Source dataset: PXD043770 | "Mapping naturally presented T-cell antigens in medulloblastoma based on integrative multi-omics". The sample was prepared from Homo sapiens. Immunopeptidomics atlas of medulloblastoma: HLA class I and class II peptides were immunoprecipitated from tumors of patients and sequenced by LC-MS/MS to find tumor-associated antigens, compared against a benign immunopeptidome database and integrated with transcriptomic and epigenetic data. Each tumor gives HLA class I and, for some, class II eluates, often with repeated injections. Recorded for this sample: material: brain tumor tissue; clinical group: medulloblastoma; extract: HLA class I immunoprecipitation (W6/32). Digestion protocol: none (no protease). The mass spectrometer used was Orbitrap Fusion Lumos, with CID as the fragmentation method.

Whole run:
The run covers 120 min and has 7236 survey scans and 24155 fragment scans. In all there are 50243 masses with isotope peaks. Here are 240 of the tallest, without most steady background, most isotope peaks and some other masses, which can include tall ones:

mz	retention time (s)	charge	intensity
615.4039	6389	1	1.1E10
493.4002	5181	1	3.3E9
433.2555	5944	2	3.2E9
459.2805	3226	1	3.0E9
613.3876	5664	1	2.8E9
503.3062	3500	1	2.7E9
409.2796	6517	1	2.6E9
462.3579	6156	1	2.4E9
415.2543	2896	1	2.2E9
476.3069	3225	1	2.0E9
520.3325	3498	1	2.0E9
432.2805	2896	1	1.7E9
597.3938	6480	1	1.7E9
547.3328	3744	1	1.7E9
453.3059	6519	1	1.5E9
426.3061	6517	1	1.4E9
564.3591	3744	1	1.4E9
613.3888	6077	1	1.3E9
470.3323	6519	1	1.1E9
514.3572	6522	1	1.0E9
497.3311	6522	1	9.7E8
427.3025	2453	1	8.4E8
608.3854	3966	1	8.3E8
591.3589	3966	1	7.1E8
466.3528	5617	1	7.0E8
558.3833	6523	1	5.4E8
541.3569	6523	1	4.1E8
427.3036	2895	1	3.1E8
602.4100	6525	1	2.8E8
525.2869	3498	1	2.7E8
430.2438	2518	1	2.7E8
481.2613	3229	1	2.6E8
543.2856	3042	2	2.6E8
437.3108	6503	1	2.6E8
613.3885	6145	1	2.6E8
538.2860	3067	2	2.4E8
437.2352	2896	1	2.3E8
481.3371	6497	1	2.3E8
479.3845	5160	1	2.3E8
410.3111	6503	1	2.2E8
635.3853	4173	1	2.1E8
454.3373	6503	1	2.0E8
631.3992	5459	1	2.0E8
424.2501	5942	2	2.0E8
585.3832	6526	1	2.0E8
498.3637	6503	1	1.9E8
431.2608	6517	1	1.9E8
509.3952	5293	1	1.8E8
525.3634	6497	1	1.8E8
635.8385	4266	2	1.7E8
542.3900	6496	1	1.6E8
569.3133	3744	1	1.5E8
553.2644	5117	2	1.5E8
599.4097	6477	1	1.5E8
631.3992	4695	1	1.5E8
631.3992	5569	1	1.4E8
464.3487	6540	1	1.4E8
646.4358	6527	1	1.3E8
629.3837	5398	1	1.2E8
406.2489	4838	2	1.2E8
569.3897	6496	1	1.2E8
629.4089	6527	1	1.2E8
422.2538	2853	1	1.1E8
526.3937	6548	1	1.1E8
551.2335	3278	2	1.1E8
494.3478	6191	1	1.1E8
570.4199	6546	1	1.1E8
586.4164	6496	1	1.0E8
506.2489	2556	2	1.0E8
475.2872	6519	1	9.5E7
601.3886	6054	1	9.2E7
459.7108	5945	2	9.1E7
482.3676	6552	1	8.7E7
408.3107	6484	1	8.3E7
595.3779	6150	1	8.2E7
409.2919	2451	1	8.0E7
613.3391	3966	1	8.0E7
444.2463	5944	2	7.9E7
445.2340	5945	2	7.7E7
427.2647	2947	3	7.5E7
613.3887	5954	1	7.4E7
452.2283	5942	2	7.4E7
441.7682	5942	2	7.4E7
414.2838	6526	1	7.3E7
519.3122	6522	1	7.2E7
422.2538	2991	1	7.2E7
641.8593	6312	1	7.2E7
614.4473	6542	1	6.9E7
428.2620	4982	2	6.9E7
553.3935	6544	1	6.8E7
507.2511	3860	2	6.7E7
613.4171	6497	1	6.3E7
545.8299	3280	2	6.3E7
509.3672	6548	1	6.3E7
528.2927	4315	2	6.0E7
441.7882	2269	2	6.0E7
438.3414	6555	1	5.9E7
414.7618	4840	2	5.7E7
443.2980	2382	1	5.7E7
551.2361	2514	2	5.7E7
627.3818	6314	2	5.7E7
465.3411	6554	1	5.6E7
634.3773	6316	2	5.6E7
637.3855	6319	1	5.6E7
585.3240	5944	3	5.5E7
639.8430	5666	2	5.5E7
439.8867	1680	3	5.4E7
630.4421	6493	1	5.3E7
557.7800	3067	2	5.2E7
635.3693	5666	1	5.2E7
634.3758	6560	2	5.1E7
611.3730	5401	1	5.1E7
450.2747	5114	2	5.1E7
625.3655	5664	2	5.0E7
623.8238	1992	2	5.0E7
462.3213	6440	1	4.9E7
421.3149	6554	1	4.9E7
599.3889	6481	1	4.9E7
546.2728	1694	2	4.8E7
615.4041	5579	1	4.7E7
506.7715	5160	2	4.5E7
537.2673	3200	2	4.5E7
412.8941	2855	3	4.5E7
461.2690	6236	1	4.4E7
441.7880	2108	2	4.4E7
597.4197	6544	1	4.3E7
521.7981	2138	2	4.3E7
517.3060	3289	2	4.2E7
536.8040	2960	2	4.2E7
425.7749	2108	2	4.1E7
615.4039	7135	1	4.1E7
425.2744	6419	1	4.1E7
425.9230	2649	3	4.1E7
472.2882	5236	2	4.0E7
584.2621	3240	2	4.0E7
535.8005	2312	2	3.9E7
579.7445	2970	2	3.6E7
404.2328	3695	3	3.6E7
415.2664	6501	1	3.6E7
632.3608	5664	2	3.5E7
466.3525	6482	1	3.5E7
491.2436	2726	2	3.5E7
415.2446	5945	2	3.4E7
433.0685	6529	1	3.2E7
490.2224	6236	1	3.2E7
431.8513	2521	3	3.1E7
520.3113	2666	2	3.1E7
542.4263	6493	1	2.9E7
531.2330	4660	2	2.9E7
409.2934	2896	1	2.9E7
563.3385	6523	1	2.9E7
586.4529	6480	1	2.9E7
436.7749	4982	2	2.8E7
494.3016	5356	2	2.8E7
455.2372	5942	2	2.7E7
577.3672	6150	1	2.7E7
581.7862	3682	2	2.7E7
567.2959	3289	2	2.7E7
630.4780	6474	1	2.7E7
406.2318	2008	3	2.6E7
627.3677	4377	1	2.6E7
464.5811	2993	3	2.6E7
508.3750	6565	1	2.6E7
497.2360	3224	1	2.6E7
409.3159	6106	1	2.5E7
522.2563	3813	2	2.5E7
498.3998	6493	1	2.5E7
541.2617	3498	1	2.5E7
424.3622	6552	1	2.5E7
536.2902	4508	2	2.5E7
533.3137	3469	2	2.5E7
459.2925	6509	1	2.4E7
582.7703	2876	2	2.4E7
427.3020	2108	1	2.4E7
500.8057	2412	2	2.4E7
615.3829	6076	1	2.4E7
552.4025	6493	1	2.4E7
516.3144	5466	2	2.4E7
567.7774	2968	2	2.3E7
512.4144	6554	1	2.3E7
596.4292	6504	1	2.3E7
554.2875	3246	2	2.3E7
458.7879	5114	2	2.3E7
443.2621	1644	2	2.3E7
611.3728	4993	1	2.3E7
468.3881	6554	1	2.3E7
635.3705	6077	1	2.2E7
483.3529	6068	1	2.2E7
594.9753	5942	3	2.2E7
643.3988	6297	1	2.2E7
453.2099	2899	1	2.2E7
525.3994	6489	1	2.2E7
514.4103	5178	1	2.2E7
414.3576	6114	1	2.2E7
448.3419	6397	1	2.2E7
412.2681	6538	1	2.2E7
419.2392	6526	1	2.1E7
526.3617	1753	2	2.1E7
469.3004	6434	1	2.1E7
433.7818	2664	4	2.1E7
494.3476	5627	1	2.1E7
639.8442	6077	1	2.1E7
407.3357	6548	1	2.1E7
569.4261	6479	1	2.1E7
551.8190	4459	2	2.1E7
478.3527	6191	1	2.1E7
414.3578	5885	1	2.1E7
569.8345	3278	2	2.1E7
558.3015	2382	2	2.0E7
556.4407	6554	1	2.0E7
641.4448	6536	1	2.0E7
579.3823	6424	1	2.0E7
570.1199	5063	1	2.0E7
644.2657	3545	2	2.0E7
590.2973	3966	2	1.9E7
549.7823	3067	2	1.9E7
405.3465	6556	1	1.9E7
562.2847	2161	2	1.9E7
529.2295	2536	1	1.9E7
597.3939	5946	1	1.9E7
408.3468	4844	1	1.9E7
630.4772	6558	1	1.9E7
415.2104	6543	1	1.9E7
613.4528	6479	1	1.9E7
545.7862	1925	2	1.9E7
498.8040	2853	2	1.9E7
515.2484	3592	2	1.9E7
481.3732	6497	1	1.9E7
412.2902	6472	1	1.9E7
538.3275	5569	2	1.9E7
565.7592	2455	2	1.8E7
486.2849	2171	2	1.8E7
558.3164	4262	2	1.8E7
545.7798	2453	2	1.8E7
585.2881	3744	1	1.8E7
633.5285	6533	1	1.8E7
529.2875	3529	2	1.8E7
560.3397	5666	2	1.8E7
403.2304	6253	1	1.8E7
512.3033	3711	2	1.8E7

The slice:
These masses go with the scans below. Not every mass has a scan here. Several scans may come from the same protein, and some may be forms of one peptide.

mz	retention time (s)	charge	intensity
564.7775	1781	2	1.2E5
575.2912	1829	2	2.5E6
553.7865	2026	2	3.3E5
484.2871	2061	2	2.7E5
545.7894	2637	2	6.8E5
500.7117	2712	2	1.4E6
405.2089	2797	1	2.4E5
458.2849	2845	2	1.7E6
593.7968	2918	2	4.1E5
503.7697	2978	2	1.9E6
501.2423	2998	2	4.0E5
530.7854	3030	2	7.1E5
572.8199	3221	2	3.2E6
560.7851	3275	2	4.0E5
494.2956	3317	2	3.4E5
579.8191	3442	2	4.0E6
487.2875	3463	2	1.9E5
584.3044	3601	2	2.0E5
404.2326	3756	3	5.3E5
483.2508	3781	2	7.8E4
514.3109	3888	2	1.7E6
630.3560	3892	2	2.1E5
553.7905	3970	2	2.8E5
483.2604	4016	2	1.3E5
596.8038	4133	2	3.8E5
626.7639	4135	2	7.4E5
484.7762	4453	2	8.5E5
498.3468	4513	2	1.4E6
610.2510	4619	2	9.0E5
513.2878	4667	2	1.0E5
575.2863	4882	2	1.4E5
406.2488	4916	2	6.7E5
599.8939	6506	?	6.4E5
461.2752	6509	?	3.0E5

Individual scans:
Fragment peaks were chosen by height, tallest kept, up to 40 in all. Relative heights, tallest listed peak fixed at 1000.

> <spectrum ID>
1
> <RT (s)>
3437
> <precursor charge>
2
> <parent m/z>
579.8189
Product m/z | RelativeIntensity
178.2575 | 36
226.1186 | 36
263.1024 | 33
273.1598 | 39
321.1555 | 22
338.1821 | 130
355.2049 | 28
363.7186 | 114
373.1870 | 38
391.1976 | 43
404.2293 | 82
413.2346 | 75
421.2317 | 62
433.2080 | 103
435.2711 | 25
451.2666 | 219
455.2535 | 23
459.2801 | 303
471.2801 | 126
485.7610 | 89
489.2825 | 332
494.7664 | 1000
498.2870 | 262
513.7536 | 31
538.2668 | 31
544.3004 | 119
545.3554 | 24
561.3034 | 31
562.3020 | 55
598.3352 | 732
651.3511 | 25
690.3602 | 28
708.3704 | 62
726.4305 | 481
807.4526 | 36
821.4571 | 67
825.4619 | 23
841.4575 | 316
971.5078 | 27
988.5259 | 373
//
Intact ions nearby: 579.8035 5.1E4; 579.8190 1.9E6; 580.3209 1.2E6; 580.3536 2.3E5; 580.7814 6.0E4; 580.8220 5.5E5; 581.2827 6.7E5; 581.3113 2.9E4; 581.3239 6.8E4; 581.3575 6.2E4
Best candidate: AVFDKFIRY
Certainty: high, 99%
From: BTB/POZ domain-containing protein 17 (BTBD17, A6NE02)
Assignments:
263.10: internal-FD
321.16: y2-NH3
338.18: y2
355.20: y5-NH3++
363.72: y5++
391.20: internal-FDK
421.23: y6++
433.21: b4
451.27: y3
485.76: y7-H2O++
489.28: b8++
494.77: y7++
538.27: internal-FDKF
544.30: y8++
545.36: internal-KFIR
561.30: b5
598.34: y4
690.36: b6-H2O
708.37: b6
726.43: y5
821.46: b7
841.46: y6
971.51: y7-NH3
988.53: y7

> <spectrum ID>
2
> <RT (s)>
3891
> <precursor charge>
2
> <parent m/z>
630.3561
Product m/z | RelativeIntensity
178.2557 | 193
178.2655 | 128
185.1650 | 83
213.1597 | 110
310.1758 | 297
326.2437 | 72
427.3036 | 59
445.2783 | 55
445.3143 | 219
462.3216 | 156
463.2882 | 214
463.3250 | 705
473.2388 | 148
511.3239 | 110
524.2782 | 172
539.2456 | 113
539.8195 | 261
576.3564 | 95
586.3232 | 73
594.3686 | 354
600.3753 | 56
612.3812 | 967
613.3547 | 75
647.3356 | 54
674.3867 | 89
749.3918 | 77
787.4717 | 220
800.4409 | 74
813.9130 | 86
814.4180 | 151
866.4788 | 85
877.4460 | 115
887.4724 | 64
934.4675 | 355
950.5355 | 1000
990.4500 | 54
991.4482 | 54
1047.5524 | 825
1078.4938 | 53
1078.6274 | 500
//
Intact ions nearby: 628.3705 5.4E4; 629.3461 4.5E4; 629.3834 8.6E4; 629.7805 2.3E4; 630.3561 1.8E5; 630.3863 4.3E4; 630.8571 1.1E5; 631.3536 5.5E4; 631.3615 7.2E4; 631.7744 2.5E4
Best candidate: VILGGAYLYKY
Certainty: high, 99%
From: Integral membrane protein 2B (ITM2B, Q9Y287)
Assignments:
185.17: a2
213.16: b2
310.18: y2
326.24: b3
473.24: y3
511.32: b6
524.28: y9++
539.82: b10++
586.32: y4
674.39: b7
749.39: y5
787.47: b8
877.45: y7
934.47: y8
950.54: b9
1047.55: y9
1078.63: b10

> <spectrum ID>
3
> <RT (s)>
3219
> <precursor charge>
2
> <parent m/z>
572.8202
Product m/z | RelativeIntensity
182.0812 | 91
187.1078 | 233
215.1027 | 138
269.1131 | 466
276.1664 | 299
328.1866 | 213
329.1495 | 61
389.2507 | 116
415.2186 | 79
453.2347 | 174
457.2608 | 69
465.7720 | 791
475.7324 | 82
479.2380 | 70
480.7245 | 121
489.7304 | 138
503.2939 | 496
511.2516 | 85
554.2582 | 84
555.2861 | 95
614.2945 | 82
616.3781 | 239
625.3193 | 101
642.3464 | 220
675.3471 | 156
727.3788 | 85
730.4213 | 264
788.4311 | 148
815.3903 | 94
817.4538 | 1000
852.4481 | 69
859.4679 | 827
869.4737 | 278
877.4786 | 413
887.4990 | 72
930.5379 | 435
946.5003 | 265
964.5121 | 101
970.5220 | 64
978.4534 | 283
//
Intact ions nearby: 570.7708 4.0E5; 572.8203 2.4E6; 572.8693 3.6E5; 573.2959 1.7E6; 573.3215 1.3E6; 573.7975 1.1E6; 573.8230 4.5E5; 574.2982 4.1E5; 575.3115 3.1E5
Best candidate: DVISNINITR
Certainty: high, 99%
From: Translation initiation factor eIF2B subunit epsilon (EIF2B5, Q13144)
Assignments:
187.11: a2
215.10: b2
276.17: y2
328.19: b3
389.25: y3
415.22: b4
457.26: y8-NH3++
465.77: y8++
503.29: y4
511.25: b5-H2O
616.38: y5
625.32: b6-NH3
642.35: b6
730.42: y6
817.45: y7
852.45: b8-NH3
869.47: b8
930.54: y8
970.52: b9
Looks chimeric with: EEVLIHGVSY [z=2] - y1 182.08, y2 269.11, y6 675.35, y7 788.43, b8 877.48, y8 887.50, b9 964.51

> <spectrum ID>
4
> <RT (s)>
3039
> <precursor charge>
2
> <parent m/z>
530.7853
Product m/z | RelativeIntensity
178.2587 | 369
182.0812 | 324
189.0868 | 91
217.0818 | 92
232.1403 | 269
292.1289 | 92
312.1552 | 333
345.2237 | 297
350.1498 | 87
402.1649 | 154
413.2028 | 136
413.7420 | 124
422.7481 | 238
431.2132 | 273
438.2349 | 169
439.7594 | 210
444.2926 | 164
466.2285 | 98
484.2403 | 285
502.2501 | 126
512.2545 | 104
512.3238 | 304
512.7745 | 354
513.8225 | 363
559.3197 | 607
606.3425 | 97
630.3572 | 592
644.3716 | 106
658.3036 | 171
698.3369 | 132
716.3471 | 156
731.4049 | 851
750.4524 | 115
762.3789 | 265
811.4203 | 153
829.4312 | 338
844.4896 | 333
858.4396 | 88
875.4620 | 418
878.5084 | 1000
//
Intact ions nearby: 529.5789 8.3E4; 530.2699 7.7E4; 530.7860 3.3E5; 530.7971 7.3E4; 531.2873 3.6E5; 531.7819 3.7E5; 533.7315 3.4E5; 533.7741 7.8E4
Best candidate: DTLTADVIGR
Certainty: high, 99%
From: Tubulin-specific chaperone E (TBCE, Q15813)
Assignments:
189.09: a2
217.08: b2
232.14: y2
312.16: b3-H2O
345.22: y3
413.20: b4-H2O
413.74: y8-H2O++
422.75: y8++
431.21: b4
444.29: y4
484.24: b5-H2O
502.25: b5
559.32: y5
630.36: y6
698.34: b7-H2O
716.35: b7
731.40: y7
811.42: b8-H2O
829.43: b8
844.49: y8
Looks chimeric with: AIITTHLQY [z=2] - y1 182.08, b7 750.45, y6 762.38, y7 875.46, b8 878.51

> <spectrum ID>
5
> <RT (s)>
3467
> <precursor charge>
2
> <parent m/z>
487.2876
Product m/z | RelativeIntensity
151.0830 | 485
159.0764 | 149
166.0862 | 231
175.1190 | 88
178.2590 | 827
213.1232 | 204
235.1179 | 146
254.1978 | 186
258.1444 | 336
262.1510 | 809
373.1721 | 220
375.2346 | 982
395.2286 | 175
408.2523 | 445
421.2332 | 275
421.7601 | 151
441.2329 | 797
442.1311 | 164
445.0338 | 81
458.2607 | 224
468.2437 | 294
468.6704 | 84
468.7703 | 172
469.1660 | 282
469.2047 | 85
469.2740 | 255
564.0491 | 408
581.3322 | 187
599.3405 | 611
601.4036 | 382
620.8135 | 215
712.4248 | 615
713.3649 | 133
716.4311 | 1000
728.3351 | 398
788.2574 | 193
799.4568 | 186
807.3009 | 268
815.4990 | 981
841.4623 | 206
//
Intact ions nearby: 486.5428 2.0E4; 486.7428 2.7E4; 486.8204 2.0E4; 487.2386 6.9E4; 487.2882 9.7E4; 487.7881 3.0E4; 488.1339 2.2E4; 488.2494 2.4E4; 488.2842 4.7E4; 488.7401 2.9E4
Best candidate: SAVDILLSR
Certainty: high, 99%
From: Krueppel-like factor 7 (KLF7, O75840)
Assignments:
159.08: b2
175.12: y1
258.14: b3
262.15: y2
373.17: b4
375.23: y3
408.25: y7++
468.24: b5-H2O
581.33: b6-H2O
599.34: b6
601.40: y5
712.42: b7
716.43: y6
799.46: b8
815.50: y7

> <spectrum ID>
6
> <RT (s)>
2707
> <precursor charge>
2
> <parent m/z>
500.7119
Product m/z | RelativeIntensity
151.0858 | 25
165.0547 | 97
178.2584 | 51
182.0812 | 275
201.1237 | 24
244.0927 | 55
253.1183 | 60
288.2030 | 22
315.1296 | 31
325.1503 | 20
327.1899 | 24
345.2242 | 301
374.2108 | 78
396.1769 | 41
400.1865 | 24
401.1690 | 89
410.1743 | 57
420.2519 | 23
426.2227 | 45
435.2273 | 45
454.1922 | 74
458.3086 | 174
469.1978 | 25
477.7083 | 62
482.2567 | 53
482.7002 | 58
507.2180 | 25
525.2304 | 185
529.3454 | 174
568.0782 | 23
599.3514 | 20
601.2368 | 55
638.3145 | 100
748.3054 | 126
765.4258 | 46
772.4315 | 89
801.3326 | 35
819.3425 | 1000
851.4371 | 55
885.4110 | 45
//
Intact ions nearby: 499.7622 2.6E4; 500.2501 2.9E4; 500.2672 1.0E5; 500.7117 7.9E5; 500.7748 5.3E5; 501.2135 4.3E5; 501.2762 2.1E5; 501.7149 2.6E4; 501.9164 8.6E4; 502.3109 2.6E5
Best candidate: GSFHGDFAY
Certainty: fairly high, 90%
From: Protein transport protein Sec16A (SEC16A, O15027)
Assignments:
182.08: y1
253.12: y2
400.19: y3
401.17: b8-H2O++
410.17: b8++
601.24: b6
748.31: b7
801.33: b8-H2O
819.34: b8
Looks chimeric with: EVGGEALGRL [z=2] - y2 288.20, y3 345.22, y4 458.31, y5 529.35, y8 772.43

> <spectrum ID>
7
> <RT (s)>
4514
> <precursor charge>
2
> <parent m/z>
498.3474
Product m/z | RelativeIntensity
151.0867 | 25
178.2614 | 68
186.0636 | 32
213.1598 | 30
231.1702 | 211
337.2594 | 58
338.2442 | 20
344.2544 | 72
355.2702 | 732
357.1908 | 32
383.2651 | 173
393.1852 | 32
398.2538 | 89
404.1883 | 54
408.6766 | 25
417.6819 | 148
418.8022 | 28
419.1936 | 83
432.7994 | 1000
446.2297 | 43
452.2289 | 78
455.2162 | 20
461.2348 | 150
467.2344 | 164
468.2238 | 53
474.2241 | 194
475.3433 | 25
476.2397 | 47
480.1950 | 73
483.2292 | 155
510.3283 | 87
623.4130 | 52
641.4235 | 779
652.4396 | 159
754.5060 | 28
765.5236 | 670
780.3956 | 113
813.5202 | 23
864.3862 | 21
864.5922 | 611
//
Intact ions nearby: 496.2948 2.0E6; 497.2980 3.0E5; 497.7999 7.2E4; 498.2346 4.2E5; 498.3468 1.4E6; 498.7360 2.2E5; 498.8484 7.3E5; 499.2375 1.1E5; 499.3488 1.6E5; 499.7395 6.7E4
Best candidate: KLIPSIIVL
Certainty: high, 99%
From: C3a anaphylatoxin chemotactic receptor (C3AR1, Q16581)
Assignments:
213.16: y2-H2O
231.17: y2
337.26: b3-H2O
338.24: b3-NH3
344.25: y3
355.27: b3
383.27: b7++
432.80: b8++
510.33: internal-PSIIV
623.41: y6-H2O
641.42: y6
652.44: b6
754.51: y7
765.52: b7
864.59: b8

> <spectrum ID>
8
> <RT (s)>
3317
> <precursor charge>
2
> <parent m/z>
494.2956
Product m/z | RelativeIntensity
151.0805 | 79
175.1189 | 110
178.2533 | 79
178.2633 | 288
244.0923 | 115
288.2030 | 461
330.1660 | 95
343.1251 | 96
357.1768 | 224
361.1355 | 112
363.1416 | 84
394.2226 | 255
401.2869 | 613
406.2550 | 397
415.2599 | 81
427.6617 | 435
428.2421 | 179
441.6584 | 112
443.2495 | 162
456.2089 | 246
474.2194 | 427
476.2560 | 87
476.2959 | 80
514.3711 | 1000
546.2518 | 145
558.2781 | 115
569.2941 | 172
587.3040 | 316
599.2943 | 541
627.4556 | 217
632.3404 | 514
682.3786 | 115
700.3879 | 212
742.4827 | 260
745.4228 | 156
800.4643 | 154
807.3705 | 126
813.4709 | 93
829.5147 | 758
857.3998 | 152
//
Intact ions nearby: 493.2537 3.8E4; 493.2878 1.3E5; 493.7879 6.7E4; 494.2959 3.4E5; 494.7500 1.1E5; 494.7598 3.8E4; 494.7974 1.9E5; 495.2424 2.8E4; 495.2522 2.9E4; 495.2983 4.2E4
Best candidate: SASDILILR
Certainty: high, 99%
From: Mitotic deacetylase-associated SANT domain protein (MIDEAS, Q6PJG2)
Assignments:
175.12: y1
288.20: y2
343.13: b4-H2O
361.14: b4
401.29: y3
406.26: y7-H2O++
415.26: y7++
456.21: b5-H2O
474.22: b5
514.37: y4
569.29: b6-H2O
587.30: b6
627.46: y5
682.38: b7-H2O
700.39: b7
742.48: y6
813.47: b8
829.51: y7

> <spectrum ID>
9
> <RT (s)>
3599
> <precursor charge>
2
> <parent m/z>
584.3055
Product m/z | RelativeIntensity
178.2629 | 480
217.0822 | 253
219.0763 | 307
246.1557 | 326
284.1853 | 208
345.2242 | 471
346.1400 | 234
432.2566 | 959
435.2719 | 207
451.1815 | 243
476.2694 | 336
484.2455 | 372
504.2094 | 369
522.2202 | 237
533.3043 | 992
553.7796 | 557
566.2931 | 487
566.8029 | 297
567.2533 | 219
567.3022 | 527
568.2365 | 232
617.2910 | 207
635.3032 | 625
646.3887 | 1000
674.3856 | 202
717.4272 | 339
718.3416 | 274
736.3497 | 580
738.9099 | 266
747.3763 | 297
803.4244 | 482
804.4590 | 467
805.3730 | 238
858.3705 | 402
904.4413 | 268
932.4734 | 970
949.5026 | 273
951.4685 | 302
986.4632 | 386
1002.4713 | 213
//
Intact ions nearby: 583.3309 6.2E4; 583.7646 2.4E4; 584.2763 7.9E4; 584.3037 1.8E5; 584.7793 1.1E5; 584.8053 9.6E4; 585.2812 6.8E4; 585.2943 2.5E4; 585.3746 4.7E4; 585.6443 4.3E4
Best candidate: DTFSALTSVAR
Certainty: high, 99%
From: Prolyl 4-hydroxylase subunit alpha-3 (P4HA3, Q7Z4N8)
Assignments:
217.08: b2
246.16: y2
345.22: y3
346.14: b3-H2O
432.26: y4
451.18: b4
476.27: y9++
504.21: b5-H2O
522.22: b5
533.30: y5
617.29: b6-H2O
635.30: b6
646.39: y6
717.43: y7
718.34: b7-H2O
736.35: b7
804.46: y8
805.37: b8-H2O
904.44: b9-H2O

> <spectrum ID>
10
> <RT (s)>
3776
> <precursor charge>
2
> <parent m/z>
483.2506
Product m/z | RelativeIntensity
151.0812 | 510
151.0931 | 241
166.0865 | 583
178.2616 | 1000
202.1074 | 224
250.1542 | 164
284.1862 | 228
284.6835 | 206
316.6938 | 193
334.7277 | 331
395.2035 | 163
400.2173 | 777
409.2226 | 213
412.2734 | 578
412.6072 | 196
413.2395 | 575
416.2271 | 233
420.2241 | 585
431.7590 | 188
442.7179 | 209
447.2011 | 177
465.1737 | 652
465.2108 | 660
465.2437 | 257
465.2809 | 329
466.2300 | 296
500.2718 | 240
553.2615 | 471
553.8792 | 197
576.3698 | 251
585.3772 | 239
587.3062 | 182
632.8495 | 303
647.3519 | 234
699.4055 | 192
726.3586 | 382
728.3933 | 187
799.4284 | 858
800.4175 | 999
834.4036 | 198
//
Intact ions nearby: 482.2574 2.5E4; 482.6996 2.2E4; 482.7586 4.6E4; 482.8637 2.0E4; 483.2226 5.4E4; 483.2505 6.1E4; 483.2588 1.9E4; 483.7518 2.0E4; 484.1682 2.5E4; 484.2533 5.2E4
Best candidate: AELVSSNVF
Certainty: high, 99%
From: Jerky protein homolog (JRK, O75564)
Assignments:
166.09: y1
413.24: b4
466.23: y4
500.27: b5
553.26: y5
587.31: b6
800.42: b8

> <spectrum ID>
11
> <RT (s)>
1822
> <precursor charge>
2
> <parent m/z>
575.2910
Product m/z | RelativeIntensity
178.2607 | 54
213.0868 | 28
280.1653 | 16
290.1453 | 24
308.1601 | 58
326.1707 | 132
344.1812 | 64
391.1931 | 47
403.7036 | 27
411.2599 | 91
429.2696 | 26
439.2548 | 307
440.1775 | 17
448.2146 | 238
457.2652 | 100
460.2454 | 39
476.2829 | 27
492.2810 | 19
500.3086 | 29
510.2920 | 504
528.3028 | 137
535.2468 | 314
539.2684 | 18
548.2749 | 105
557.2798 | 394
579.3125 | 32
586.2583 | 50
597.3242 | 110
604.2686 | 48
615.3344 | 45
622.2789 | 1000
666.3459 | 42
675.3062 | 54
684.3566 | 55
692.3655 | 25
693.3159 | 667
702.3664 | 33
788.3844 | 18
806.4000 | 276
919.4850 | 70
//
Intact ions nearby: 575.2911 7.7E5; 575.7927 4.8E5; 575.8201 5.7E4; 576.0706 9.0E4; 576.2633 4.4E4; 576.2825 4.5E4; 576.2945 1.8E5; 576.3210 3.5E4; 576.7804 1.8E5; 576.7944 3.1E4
Best candidate: ETILASSGTDR
Certainty: high, 99%
From: Histone-binding protein RBBP4 (RBBP4, Q09028) (or a close relative)
Assignments:
213.09: b2-H2O
290.15: y2
326.17: b3-H2O
344.18: b3
391.19: y3
403.70: y8++
429.27: a4
439.25: b4-H2O
448.21: y4
457.27: b4
460.25: y9++
500.31: a5
510.29: b5-H2O
528.30: b5
535.25: y5
597.32: b6-H2O
604.27: y6-H2O
615.33: b6
622.28: y6
675.31: y7-H2O
684.36: b7-H2O
693.32: y7
702.37: b7
788.38: y8-H2O
806.40: y8
919.49: y9

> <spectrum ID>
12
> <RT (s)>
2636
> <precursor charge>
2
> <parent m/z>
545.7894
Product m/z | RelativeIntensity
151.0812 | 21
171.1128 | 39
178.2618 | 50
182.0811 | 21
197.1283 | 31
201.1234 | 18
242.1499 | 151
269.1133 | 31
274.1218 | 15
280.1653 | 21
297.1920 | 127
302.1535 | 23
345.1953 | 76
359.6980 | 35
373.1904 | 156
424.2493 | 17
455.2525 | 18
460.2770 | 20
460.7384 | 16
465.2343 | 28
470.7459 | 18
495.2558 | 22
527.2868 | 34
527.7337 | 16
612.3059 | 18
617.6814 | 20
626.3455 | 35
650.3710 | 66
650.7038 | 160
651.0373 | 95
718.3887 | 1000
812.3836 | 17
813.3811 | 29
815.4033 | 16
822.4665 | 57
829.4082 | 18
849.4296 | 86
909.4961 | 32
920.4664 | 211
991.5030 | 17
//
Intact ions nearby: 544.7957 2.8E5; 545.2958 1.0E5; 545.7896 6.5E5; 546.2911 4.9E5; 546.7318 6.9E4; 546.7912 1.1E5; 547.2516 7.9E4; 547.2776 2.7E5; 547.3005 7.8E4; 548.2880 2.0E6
Best candidate: VAAMPRPVSY
Certainty: high, 99%
From: Kelch-like protein 24 (KLHL24, Q6TFL4)
Assignments:
171.11: b2
182.08: y1
197.13: internal-PV
242.15: b3
269.11: y2
274.12: internal-AAM
345.20: a4
359.70: y6++
373.19: b4
455.25: b9++
460.74: y8++
465.23: y4
626.35: b6
718.39: y6
822.47: b8
849.43: y7
909.50: b9
920.47: y8
991.50: y9

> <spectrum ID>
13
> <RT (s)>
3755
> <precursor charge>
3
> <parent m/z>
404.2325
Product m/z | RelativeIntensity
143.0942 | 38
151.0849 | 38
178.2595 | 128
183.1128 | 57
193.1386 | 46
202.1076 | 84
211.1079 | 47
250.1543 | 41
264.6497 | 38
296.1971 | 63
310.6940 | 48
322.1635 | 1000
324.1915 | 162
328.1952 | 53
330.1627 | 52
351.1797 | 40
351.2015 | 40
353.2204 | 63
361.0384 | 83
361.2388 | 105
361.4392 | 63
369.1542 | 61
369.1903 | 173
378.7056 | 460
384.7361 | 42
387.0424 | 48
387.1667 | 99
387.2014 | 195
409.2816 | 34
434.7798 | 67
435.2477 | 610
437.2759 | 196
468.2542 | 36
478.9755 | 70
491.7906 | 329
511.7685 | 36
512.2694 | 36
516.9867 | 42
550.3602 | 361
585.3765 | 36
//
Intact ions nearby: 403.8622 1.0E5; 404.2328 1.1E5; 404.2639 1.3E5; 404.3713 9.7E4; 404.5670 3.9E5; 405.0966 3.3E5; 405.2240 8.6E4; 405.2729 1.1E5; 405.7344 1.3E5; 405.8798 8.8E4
Best candidate: EVILIDPFHK
Certainty: high, 99%
From: Large ribosomal subunit protein eL15 (RPL15, P61313)
Assignments:
211.11: b2-H2O
264.65: y4++
322.16: y5++
324.19: b3-H2O
328.20: y8+++
378.71: y6++
435.25: y7++
437.28: b4-H2O
491.79: y8++
550.36: b5-H2O

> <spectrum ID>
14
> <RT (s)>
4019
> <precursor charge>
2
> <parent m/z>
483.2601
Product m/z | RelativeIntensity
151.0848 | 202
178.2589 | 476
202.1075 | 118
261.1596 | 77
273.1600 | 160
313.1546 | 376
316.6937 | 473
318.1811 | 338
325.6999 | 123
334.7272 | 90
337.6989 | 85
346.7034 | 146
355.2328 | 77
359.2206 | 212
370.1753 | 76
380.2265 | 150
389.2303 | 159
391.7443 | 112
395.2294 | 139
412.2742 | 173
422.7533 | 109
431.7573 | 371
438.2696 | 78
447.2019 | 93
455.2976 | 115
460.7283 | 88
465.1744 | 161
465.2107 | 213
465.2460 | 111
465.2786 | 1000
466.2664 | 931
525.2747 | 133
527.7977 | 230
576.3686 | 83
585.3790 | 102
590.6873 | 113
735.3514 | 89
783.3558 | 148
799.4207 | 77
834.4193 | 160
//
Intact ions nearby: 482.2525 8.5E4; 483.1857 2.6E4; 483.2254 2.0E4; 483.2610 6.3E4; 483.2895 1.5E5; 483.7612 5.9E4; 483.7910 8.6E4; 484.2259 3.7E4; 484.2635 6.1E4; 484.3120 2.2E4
Best candidate: VVNGAFM(ox)VL
Certainty: fairly high, 90%
From: DDB1- and CUL4-associated factor 5 (DCAF5, Q96JK2)
Assignments:
525.27: y4
735.35: b7
834.42: b8

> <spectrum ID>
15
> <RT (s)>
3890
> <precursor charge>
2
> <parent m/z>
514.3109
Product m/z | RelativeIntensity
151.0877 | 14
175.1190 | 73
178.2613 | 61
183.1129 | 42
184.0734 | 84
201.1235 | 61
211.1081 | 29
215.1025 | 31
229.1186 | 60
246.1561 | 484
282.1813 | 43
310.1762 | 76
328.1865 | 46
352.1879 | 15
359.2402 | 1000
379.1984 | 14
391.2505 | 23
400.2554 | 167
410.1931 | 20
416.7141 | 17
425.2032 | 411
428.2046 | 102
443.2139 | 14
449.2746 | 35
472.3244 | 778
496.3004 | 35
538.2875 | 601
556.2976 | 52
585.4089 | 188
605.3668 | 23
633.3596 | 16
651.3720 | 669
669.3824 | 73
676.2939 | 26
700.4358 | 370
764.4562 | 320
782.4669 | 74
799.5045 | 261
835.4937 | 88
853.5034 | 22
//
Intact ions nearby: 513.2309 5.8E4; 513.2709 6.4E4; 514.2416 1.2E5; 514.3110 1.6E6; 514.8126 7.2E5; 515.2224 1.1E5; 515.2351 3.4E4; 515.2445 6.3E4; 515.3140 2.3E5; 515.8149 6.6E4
Best candidate: EVVDLLLAR
Certainty: high, 99%
From: Ankyrin repeat and KH domain-containing protein 1 (ANKHD1, Q8IWZ3)
Assignments:
175.12: y1
201.12: a2
211.11: b2-H2O
215.10: internal-VD
229.12: b2
246.16: y2
310.18: b3-H2O
328.19: b3
359.24: y3
391.25: y7-H2O++
400.26: y7++
425.20: b4-H2O
443.21: b4
472.32: y4
538.29: b5-H2O
556.30: b5
585.41: y5
651.37: b6-H2O
669.38: b6
700.44: y6
764.46: b7-H2O
782.47: b7
799.50: y7
835.49: b8-H2O
853.50: b8

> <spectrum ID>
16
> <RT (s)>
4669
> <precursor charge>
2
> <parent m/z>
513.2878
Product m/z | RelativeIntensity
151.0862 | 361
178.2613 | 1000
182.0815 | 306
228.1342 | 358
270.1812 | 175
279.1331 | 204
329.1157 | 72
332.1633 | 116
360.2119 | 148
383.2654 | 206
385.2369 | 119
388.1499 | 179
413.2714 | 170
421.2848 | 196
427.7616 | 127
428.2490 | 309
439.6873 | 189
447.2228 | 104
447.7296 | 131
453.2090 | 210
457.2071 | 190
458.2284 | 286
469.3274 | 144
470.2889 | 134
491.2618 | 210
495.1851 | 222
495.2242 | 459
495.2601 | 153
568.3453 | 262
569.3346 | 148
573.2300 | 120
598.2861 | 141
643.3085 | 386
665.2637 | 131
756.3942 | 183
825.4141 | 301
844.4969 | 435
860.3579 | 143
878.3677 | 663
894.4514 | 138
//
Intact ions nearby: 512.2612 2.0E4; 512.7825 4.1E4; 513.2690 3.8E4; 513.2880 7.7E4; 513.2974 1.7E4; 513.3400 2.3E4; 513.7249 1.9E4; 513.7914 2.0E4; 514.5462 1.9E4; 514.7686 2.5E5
Best candidate: GVILGGAYLY
Certainty: fairly high, 90%
From: Integral membrane protein 2B (ITM2B, Q9Y287)
Assignments:
182.08: y1
228.13: internal-LGG
270.18: b3
383.27: b4
458.23: y3
568.35: b7
643.31: y6
756.39: y7
844.50: b9

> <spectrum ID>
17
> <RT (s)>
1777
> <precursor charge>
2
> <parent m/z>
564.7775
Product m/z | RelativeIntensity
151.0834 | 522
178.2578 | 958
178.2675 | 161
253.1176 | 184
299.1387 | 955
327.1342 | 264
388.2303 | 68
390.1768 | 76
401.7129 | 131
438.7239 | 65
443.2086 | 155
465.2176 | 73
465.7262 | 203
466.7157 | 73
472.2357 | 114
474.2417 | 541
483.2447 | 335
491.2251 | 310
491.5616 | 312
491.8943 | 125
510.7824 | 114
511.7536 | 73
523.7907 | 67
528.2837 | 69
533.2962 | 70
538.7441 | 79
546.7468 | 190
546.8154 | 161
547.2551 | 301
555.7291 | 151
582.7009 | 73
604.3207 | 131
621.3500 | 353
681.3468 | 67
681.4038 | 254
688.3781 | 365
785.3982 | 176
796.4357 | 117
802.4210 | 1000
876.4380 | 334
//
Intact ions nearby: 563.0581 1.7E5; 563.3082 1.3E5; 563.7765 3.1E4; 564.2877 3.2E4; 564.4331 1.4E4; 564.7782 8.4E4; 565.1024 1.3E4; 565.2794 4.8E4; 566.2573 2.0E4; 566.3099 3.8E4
Best candidate: YYNGKIHAY
Certainty: high, 99%
From: U5 small nuclear ribonucleoprotein 200 kDa helicase (SNRNP200, O75643)
Assignments:
253.12: y2
299.14: a2
327.13: b2
390.18: y3
401.71: y7++
438.72: b7++
465.73: b8-NH3++
474.24: b8++
483.24: y8++
688.38: y6
785.40: y7-NH3
802.42: y7
876.44: b7

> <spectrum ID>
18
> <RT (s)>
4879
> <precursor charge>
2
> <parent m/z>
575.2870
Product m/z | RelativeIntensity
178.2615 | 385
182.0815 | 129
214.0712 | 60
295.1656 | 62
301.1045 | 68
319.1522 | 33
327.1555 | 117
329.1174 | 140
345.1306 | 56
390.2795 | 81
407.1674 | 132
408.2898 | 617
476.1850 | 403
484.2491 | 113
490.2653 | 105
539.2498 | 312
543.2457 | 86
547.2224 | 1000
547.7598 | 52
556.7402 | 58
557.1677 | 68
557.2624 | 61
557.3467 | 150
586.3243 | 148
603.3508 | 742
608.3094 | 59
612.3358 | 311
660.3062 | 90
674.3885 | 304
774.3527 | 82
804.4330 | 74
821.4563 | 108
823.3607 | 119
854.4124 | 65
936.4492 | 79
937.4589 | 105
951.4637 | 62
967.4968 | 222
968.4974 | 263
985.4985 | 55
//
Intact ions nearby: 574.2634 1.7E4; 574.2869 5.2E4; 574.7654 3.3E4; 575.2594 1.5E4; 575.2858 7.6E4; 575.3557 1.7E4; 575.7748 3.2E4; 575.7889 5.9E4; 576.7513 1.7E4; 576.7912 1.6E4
Best candidate: VLYNIAFM(ox)Y
Certainty: high, 99%
From: Neutrophil cytosol factor 2 (NCF2, P19878)
Assignments:
182.08: y1
329.12: y2
476.19: y3
490.27: b4
547.22: y4
586.32: b5-NH3
603.35: b5
660.31: y5
674.39: b6
774.35: y6
804.43: b7-NH3
821.46: b7
951.46: b8-NH3
968.50: b8

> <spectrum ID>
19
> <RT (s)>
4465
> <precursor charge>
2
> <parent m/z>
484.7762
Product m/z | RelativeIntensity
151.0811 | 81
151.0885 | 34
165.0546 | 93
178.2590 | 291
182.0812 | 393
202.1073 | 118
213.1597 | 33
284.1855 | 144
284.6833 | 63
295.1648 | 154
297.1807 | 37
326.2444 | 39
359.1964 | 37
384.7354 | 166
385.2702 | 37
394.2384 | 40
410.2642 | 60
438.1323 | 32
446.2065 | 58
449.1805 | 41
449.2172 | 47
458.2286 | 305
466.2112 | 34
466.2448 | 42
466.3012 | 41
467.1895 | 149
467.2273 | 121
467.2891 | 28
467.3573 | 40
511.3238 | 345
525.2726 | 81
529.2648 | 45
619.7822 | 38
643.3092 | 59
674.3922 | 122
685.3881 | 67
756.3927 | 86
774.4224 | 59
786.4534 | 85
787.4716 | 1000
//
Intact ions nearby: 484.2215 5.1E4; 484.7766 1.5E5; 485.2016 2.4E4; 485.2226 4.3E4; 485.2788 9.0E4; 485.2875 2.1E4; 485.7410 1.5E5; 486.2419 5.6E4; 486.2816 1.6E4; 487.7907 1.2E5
Compared with scan 16, this peptide measures about 57.02 Da lighter. Recurring here: that scan's y1, y3, y6 and y7. Moved by the same mass: scan 16's b3 to 213.16 (b2 here), b4 to 326.24 (b3 here), b7 to 511.32 (b6 here), b9 to 787.47 (b8 here).
Best candidate: VILGGAYLY
Certainty: high, 99%
From: Integral membrane protein 2B (ITM2B, Q9Y287)
Assignments:
182.08: y1
213.16: b2
295.16: y2
326.24: b3
458.23: y3
511.32: b6
529.26: y4
643.31: y6
674.39: b7
756.39: y7
787.47: b8

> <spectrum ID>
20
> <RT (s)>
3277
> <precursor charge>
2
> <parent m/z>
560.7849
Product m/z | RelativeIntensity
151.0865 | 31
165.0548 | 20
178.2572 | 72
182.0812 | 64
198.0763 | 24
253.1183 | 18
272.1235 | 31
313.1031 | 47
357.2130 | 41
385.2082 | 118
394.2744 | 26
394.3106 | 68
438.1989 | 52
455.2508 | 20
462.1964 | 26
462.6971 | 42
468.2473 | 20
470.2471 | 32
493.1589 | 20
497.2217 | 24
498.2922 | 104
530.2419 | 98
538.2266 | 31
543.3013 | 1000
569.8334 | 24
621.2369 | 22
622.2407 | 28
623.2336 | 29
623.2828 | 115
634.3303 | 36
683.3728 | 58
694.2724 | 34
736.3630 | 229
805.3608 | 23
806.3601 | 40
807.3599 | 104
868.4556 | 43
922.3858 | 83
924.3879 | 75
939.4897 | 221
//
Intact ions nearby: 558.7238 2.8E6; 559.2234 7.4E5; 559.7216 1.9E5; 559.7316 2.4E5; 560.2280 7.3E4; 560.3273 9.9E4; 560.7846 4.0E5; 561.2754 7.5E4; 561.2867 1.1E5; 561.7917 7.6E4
Best candidate: AEAILGQNAAY
Certainty: high, 99%
From: Replication protein A 70 kDa DNA-binding subunit (RPA1, P27694)
Assignments:
182.08: y1
253.12: y2
272.12: b3
357.21: a4
385.21: b4
438.20: y4
498.29: b5
623.28: y6
683.37: b7
736.36: y7
868.46: b9
939.49: b10

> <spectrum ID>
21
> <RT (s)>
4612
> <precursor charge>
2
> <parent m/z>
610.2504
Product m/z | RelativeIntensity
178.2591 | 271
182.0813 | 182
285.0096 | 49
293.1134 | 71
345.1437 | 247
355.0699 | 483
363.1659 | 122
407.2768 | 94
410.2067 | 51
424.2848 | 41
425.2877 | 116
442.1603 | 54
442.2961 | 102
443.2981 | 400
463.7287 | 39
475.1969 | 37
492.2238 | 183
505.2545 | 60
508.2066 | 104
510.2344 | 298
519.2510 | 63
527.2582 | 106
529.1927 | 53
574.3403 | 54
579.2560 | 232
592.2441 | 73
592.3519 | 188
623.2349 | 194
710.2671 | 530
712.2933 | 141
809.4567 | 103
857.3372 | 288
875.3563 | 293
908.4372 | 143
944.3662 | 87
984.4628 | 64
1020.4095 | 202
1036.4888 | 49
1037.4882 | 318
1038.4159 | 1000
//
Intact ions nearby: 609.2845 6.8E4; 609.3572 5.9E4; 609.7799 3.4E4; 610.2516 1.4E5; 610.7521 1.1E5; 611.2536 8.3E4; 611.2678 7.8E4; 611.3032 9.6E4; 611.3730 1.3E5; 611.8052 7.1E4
Best candidate: GFASFSDYYY
Certainty: high, 99%
From: Store-operated calcium entry-associated regulatory factor (SARAF, Q96BY9)
Assignments:
182.08: y1
345.14: y2
363.17: b4
442.16: internal-DYY
492.22: b5-H2O
508.21: y3
510.23: b5
529.19: internal-SDYY
579.26: b6-H2O
623.23: y4
710.27: y5
712.29: b7
857.34: y6
875.36: b8
944.37: y7
1020.41: b9-H2O
1038.42: b9

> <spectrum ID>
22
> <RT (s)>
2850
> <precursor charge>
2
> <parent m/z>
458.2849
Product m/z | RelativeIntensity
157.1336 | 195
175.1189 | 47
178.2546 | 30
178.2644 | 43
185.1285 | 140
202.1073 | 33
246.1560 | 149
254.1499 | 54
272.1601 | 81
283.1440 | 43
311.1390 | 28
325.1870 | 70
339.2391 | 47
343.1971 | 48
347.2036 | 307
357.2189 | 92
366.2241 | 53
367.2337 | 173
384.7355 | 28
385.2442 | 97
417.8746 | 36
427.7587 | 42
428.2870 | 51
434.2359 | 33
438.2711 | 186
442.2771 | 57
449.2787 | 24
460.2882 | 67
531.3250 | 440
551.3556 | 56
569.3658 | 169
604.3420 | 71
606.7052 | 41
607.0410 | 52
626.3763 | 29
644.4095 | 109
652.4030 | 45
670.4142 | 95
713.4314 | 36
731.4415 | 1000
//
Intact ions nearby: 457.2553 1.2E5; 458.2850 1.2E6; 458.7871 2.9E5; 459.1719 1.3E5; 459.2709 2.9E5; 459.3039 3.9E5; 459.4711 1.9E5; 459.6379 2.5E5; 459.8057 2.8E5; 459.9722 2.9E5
Best candidate: ALSLIATAR
Certainty: fairly high, 90%
Runners-up: ALSLAITAR [very low, 5%]
Two adjacent residues could be the other way round.
From: WD repeat-containing protein 7 (WDR7, Q9Y4E6)
Assignments, taking the likeliest candidate:
157.13: a2
175.12: y1
185.13: b2
246.16: y2
254.15: b3-H2O
272.16: b3
347.20: y3
357.22: y7-H2O++
366.22: y7++
367.23: b4-H2O
385.24: b4
449.28: precursor-H2O++
531.33: y5
551.36: b6-H2O
569.37: b6
644.41: y6
652.40: b7-H2O
670.41: b7
713.43: y7-H2O
731.44: y7

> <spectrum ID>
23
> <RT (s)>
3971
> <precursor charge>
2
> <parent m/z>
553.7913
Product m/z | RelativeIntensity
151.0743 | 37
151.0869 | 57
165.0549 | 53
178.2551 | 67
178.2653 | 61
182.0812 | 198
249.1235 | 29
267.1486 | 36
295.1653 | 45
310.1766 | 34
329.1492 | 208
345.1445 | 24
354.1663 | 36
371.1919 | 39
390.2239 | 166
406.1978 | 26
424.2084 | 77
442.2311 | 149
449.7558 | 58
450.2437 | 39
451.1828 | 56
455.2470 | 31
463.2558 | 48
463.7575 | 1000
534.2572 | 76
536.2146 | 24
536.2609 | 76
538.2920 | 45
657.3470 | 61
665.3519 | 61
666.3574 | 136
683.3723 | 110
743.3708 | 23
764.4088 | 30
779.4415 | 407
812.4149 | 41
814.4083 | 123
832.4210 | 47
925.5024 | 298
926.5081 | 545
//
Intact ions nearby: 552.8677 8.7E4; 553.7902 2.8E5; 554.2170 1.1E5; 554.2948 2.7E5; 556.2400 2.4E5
Best candidate: AEQIIQEIY
Certainty: high, 99%
From: Transketolase (TKT, P29401)
Assignments:
182.08: y1
295.17: y2
329.15: b3
371.19: internal-EQI
406.20: y3-H2O
424.21: y3
442.23: b4
534.26: y4-H2O
538.29: b5-NH3
665.35: y5
683.37: b6
812.41: b7
925.50: b8

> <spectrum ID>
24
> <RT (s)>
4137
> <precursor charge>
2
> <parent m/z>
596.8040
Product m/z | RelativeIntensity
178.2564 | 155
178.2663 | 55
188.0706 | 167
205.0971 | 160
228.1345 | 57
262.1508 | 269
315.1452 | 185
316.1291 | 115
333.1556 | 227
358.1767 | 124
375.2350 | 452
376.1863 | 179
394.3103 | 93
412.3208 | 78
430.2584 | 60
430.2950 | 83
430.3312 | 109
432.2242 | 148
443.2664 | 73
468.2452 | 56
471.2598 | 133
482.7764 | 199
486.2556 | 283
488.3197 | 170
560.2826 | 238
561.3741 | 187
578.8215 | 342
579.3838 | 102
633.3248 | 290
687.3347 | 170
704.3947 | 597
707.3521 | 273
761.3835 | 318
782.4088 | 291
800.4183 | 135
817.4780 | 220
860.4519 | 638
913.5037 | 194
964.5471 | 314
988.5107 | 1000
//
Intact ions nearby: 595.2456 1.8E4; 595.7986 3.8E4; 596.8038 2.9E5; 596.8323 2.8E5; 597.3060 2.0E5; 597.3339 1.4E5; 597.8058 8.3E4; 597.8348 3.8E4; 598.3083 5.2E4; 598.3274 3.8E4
Best candidate: KDEIFQVQW
Certainty: high, 99%
From: Histone-binding protein RBBP4 (RBBP4, Q09028)
Assignments:
205.10: y1
228.13: internal-QV
315.15: y2-H2O
316.13: y2-NH3
333.16: y2
432.22: y3
468.25: b4-H2O
486.26: b4
560.28: y4
633.32: b5
707.35: y5
761.38: b6
860.45: b7
988.51: b8
Looks chimeric with: EVFLDTIISR [z=2] - y2 262.15, y3 375.24, b3 376.19, y4 488.32, y6 704.39, y7 817.48, y8 964.55

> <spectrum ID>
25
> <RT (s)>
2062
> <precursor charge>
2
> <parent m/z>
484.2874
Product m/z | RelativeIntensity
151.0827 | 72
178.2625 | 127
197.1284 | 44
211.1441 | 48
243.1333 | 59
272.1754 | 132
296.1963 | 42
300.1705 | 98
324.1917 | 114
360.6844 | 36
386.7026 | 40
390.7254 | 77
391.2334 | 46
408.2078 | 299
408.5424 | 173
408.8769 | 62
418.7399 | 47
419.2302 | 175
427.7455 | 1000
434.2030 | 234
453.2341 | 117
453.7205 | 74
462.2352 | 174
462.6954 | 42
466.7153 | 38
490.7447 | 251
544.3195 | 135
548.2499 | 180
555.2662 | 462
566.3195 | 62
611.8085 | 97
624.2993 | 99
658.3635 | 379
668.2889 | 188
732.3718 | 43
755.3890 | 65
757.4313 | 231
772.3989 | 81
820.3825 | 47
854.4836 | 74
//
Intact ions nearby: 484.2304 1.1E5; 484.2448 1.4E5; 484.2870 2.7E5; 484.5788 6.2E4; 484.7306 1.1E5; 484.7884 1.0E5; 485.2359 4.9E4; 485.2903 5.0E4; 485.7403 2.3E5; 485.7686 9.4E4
Best candidate: IPVNGGLAAR
Certainty: medium, 75%
Runners-up: LPVGGQLGAR [very low, 15%]
Different peptides fit this precursor.
From: Transmembrane protein 126A (TMEM126A, Q9H061), if the peptide is right
Assignments, taking the likeliest candidate:
211.14: b2
419.23: y9-NH3++
427.75: y9++
544.32: y6
658.36: y7
757.43: y8
854.48: y9

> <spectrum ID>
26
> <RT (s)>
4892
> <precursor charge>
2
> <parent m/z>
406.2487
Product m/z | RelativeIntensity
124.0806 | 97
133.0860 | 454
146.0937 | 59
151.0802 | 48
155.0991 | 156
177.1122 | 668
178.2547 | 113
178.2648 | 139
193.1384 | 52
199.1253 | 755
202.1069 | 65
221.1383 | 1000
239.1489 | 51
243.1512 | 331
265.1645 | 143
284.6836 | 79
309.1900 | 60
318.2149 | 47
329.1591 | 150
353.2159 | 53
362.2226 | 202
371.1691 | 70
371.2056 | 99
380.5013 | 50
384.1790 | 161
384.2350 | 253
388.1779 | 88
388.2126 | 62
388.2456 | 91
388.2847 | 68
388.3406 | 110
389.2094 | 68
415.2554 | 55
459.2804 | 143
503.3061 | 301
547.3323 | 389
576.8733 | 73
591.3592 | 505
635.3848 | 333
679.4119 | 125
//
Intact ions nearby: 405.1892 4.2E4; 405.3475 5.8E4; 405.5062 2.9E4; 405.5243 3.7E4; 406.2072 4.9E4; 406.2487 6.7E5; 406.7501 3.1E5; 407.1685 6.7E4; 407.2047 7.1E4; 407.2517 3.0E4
Best candidate: unknown

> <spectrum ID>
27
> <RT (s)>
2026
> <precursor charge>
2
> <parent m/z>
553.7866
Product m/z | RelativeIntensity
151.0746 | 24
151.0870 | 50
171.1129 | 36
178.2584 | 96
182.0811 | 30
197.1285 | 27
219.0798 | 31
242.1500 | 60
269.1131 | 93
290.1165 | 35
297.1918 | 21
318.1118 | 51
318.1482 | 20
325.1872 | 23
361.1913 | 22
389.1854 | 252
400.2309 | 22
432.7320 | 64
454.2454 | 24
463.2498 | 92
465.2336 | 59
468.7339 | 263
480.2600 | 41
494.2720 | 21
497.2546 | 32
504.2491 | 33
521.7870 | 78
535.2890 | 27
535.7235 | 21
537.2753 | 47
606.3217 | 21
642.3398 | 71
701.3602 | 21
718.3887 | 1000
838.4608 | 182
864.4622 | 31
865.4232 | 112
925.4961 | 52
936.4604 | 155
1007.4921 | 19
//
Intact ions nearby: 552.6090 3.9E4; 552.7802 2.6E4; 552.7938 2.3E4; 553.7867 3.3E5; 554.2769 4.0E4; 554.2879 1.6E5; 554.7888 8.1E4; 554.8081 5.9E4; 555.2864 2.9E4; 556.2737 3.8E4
Compared with scan 12, this peptide measures about 15.99 Da heavier. The peaks in common include that scan's b2, b3, y1, y2, y4 and y6. Shifted by that mass, divided by the ion's charge: that scan's b4 to 389.19, b6 to 642.34, b8 to 838.46, b9 to 925.50, b9++ to 463.25.
Best candidate: VAAM(ox)PRPVSY
Certainty: high, 99%
From: Kelch-like protein 24 (KLHL24, Q6TFL4)
Assignments:
171.11: b2
182.08: y1
197.13: internal-PV
219.08: internal-AM(ox)
242.15: b3
269.11: y2
290.12: internal-AAM(ox)
325.19: b4-CH4SO
361.19: b7-H2O++
389.19: b4
454.25: b9-H2O++
463.25: b9++
465.23: y4
468.73: y8++
504.25: y9++
521.79: precursor-CH4SO++
642.34: b6
701.36: y6-NH3
718.39: y6
838.46: b8
865.42: y7
925.50: b9
936.46: y8
1007.49: y9

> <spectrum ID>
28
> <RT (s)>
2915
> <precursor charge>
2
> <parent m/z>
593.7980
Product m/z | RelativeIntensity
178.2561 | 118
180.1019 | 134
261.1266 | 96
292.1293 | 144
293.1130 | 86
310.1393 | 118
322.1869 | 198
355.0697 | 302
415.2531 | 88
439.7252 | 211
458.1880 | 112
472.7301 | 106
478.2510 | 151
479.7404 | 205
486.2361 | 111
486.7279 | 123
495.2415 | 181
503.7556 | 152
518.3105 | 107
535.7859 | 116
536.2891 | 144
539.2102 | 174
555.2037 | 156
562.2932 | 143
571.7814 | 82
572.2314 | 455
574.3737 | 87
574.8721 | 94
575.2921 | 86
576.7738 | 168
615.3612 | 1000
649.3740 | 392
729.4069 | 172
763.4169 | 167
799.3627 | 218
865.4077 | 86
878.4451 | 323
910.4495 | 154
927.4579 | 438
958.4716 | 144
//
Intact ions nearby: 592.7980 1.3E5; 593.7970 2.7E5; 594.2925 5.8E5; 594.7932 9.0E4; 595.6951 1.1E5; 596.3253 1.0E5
Best candidate: DINDNPPVFR
Certainty: high, 99%
From: Protocadherin alpha-12 (PCDHA12, Q9UN75) (or a close relative)
Assignments:
322.19: y2
458.19: b4
479.74: y8++
518.31: y4
536.29: y9++
555.20: b5-NH3
572.23: b5
615.36: y5
729.41: y6
865.41: b8
958.47: y8
Looks chimeric with: IM(ox)KFINDQY [z=2] - b2 261.13, y2 310.14, y4 539.21, b5 649.37, b6 763.42, y6 799.36, b7 878.45, y7 927.46

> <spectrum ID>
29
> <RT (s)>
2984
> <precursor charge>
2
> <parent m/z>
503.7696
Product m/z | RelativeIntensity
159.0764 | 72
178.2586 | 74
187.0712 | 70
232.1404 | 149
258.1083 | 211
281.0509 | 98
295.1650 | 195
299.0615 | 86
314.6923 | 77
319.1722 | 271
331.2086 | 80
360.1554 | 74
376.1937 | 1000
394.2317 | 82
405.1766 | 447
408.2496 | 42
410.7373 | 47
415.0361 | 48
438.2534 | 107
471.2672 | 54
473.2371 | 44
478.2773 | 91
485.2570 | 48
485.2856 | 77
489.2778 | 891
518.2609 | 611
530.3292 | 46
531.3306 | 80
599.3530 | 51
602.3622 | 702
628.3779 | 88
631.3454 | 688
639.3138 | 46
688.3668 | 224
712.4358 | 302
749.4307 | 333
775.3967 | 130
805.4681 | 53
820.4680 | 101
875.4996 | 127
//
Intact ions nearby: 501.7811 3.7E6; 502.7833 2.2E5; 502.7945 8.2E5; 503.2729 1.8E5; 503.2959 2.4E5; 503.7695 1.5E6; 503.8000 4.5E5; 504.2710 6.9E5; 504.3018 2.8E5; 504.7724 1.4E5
Best candidate: DAAFIIGSGR
Certainty: high, 99%
From: Unhealthy ribosome biogenesis protein 2 homolog (URB2, Q14146)
Assignments:
159.08: a2
187.07: b2
232.14: y2
258.11: b3
319.17: y3
376.19: y4
405.18: b4
410.74: y8++
471.27: y5-H2O
489.28: y5
518.26: b5
602.36: y6
631.35: b6
688.37: b7
749.43: y7
775.40: b8
820.47: y8

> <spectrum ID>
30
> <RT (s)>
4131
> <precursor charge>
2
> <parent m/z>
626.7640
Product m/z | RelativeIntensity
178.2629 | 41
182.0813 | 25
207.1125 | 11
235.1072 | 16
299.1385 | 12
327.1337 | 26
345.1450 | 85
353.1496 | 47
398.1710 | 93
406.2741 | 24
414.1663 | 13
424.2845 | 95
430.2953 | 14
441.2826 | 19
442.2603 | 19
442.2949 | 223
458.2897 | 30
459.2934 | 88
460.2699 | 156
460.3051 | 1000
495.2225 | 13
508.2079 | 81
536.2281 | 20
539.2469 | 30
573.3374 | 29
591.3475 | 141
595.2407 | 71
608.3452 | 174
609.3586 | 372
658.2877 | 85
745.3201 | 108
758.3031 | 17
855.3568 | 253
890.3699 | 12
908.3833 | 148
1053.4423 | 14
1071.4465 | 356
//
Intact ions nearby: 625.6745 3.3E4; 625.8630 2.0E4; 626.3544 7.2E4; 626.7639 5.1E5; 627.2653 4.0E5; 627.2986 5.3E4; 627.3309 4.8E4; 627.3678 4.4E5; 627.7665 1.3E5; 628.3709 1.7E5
Best candidate: YAYPYSYYY
Certainty: high, 99%
From: Leukocyte receptor cluster member 8 (LENG8, Q96PV6)
Assignments:
182.08: y1
207.11: a2
235.11: b2
327.13: y2-H2O
345.15: y2
398.17: b3
414.17: internal-YSY
495.22: b4
508.21: y3
595.24: y4
658.29: b5
745.32: b6
758.30: y5
855.36: y6
890.37: b7-H2O
908.38: b7
1053.44: b8-H2O
1071.45: b8

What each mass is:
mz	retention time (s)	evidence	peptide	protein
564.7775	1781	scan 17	YYNGKIHAY	SNRNP200
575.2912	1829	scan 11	ETILASSGTDR	RBBP4 (or a close relative)
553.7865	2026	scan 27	VAAM(ox)PRPVSY	KLHL24
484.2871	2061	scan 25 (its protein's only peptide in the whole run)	IPVNGGLAAR (uncertain)	TMEM126A, if the peptide is right (rests on one peptide)
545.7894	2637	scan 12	VAAMPRPVSY	KLHL24
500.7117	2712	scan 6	GSFHGDFAY	SEC16A
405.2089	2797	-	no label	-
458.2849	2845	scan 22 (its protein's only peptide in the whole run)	ALSLIATAR	WDR7 (rests on one peptide)
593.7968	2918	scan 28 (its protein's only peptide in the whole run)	DINDNPPVFR	PCDHA12 (or a close relative) (rests on one peptide)
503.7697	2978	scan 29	DAAFIIGSGR	URB2
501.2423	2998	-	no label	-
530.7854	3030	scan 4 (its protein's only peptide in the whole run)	DTLTADVIGR	TBCE (rests on one peptide)
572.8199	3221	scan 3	DVISNINITR	EIF2B5
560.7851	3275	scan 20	AEAILGQNAAY	RPA1
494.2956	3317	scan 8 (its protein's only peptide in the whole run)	SASDILILR	MIDEAS (rests on one peptide)
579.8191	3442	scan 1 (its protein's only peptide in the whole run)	AVFDKFIRY	BTBD17 (rests on one peptide)
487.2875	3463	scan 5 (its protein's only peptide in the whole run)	SAVDILLSR	KLF7 (rests on one peptide)
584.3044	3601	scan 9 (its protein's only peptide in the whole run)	DTFSALTSVAR	P4HA3 (rests on one peptide)
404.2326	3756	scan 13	EVILIDPFHK	RPL15
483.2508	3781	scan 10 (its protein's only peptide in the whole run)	AELVSSNVF	JRK (rests on one peptide)
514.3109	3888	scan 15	EVVDLLLAR	ANKHD1
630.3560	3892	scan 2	VILGGAYLYKY	ITM2B
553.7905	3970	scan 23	AEQIIQEIY	TKT
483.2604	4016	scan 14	VVNGAFM(ox)VL	DCAF5
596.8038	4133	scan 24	KDEIFQVQW	RBBP4
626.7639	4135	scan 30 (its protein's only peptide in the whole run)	YAYPYSYYY	LENG8 (rests on one peptide)
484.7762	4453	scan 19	VILGGAYLY	ITM2B
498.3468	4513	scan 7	KLIPSIIVL	C3AR1
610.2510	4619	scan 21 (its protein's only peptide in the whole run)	GFASFSDYYY	SARAF (rests on one peptide)
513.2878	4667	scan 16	GVILGGAYLY	ITM2B
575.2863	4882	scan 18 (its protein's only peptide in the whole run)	VLYNIAFM(ox)Y	NCF2 (rests on one peptide)
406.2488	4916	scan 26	no label	-
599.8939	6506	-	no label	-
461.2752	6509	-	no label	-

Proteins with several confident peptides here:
- Scans 2, 16 and 19: 3 peptides of Integral membrane protein 2B (ITM2B, Q9Y287). These scans cover residues 67-78 of its 266 residues.
- Scans 11 and 24: 2 peptides of Histone-binding protein RBBP4 (RBBP4, Q09028). These scans cover residues 317-325 and 330-340 of its 425 residues. 1 of the peptides could also come from a close relative.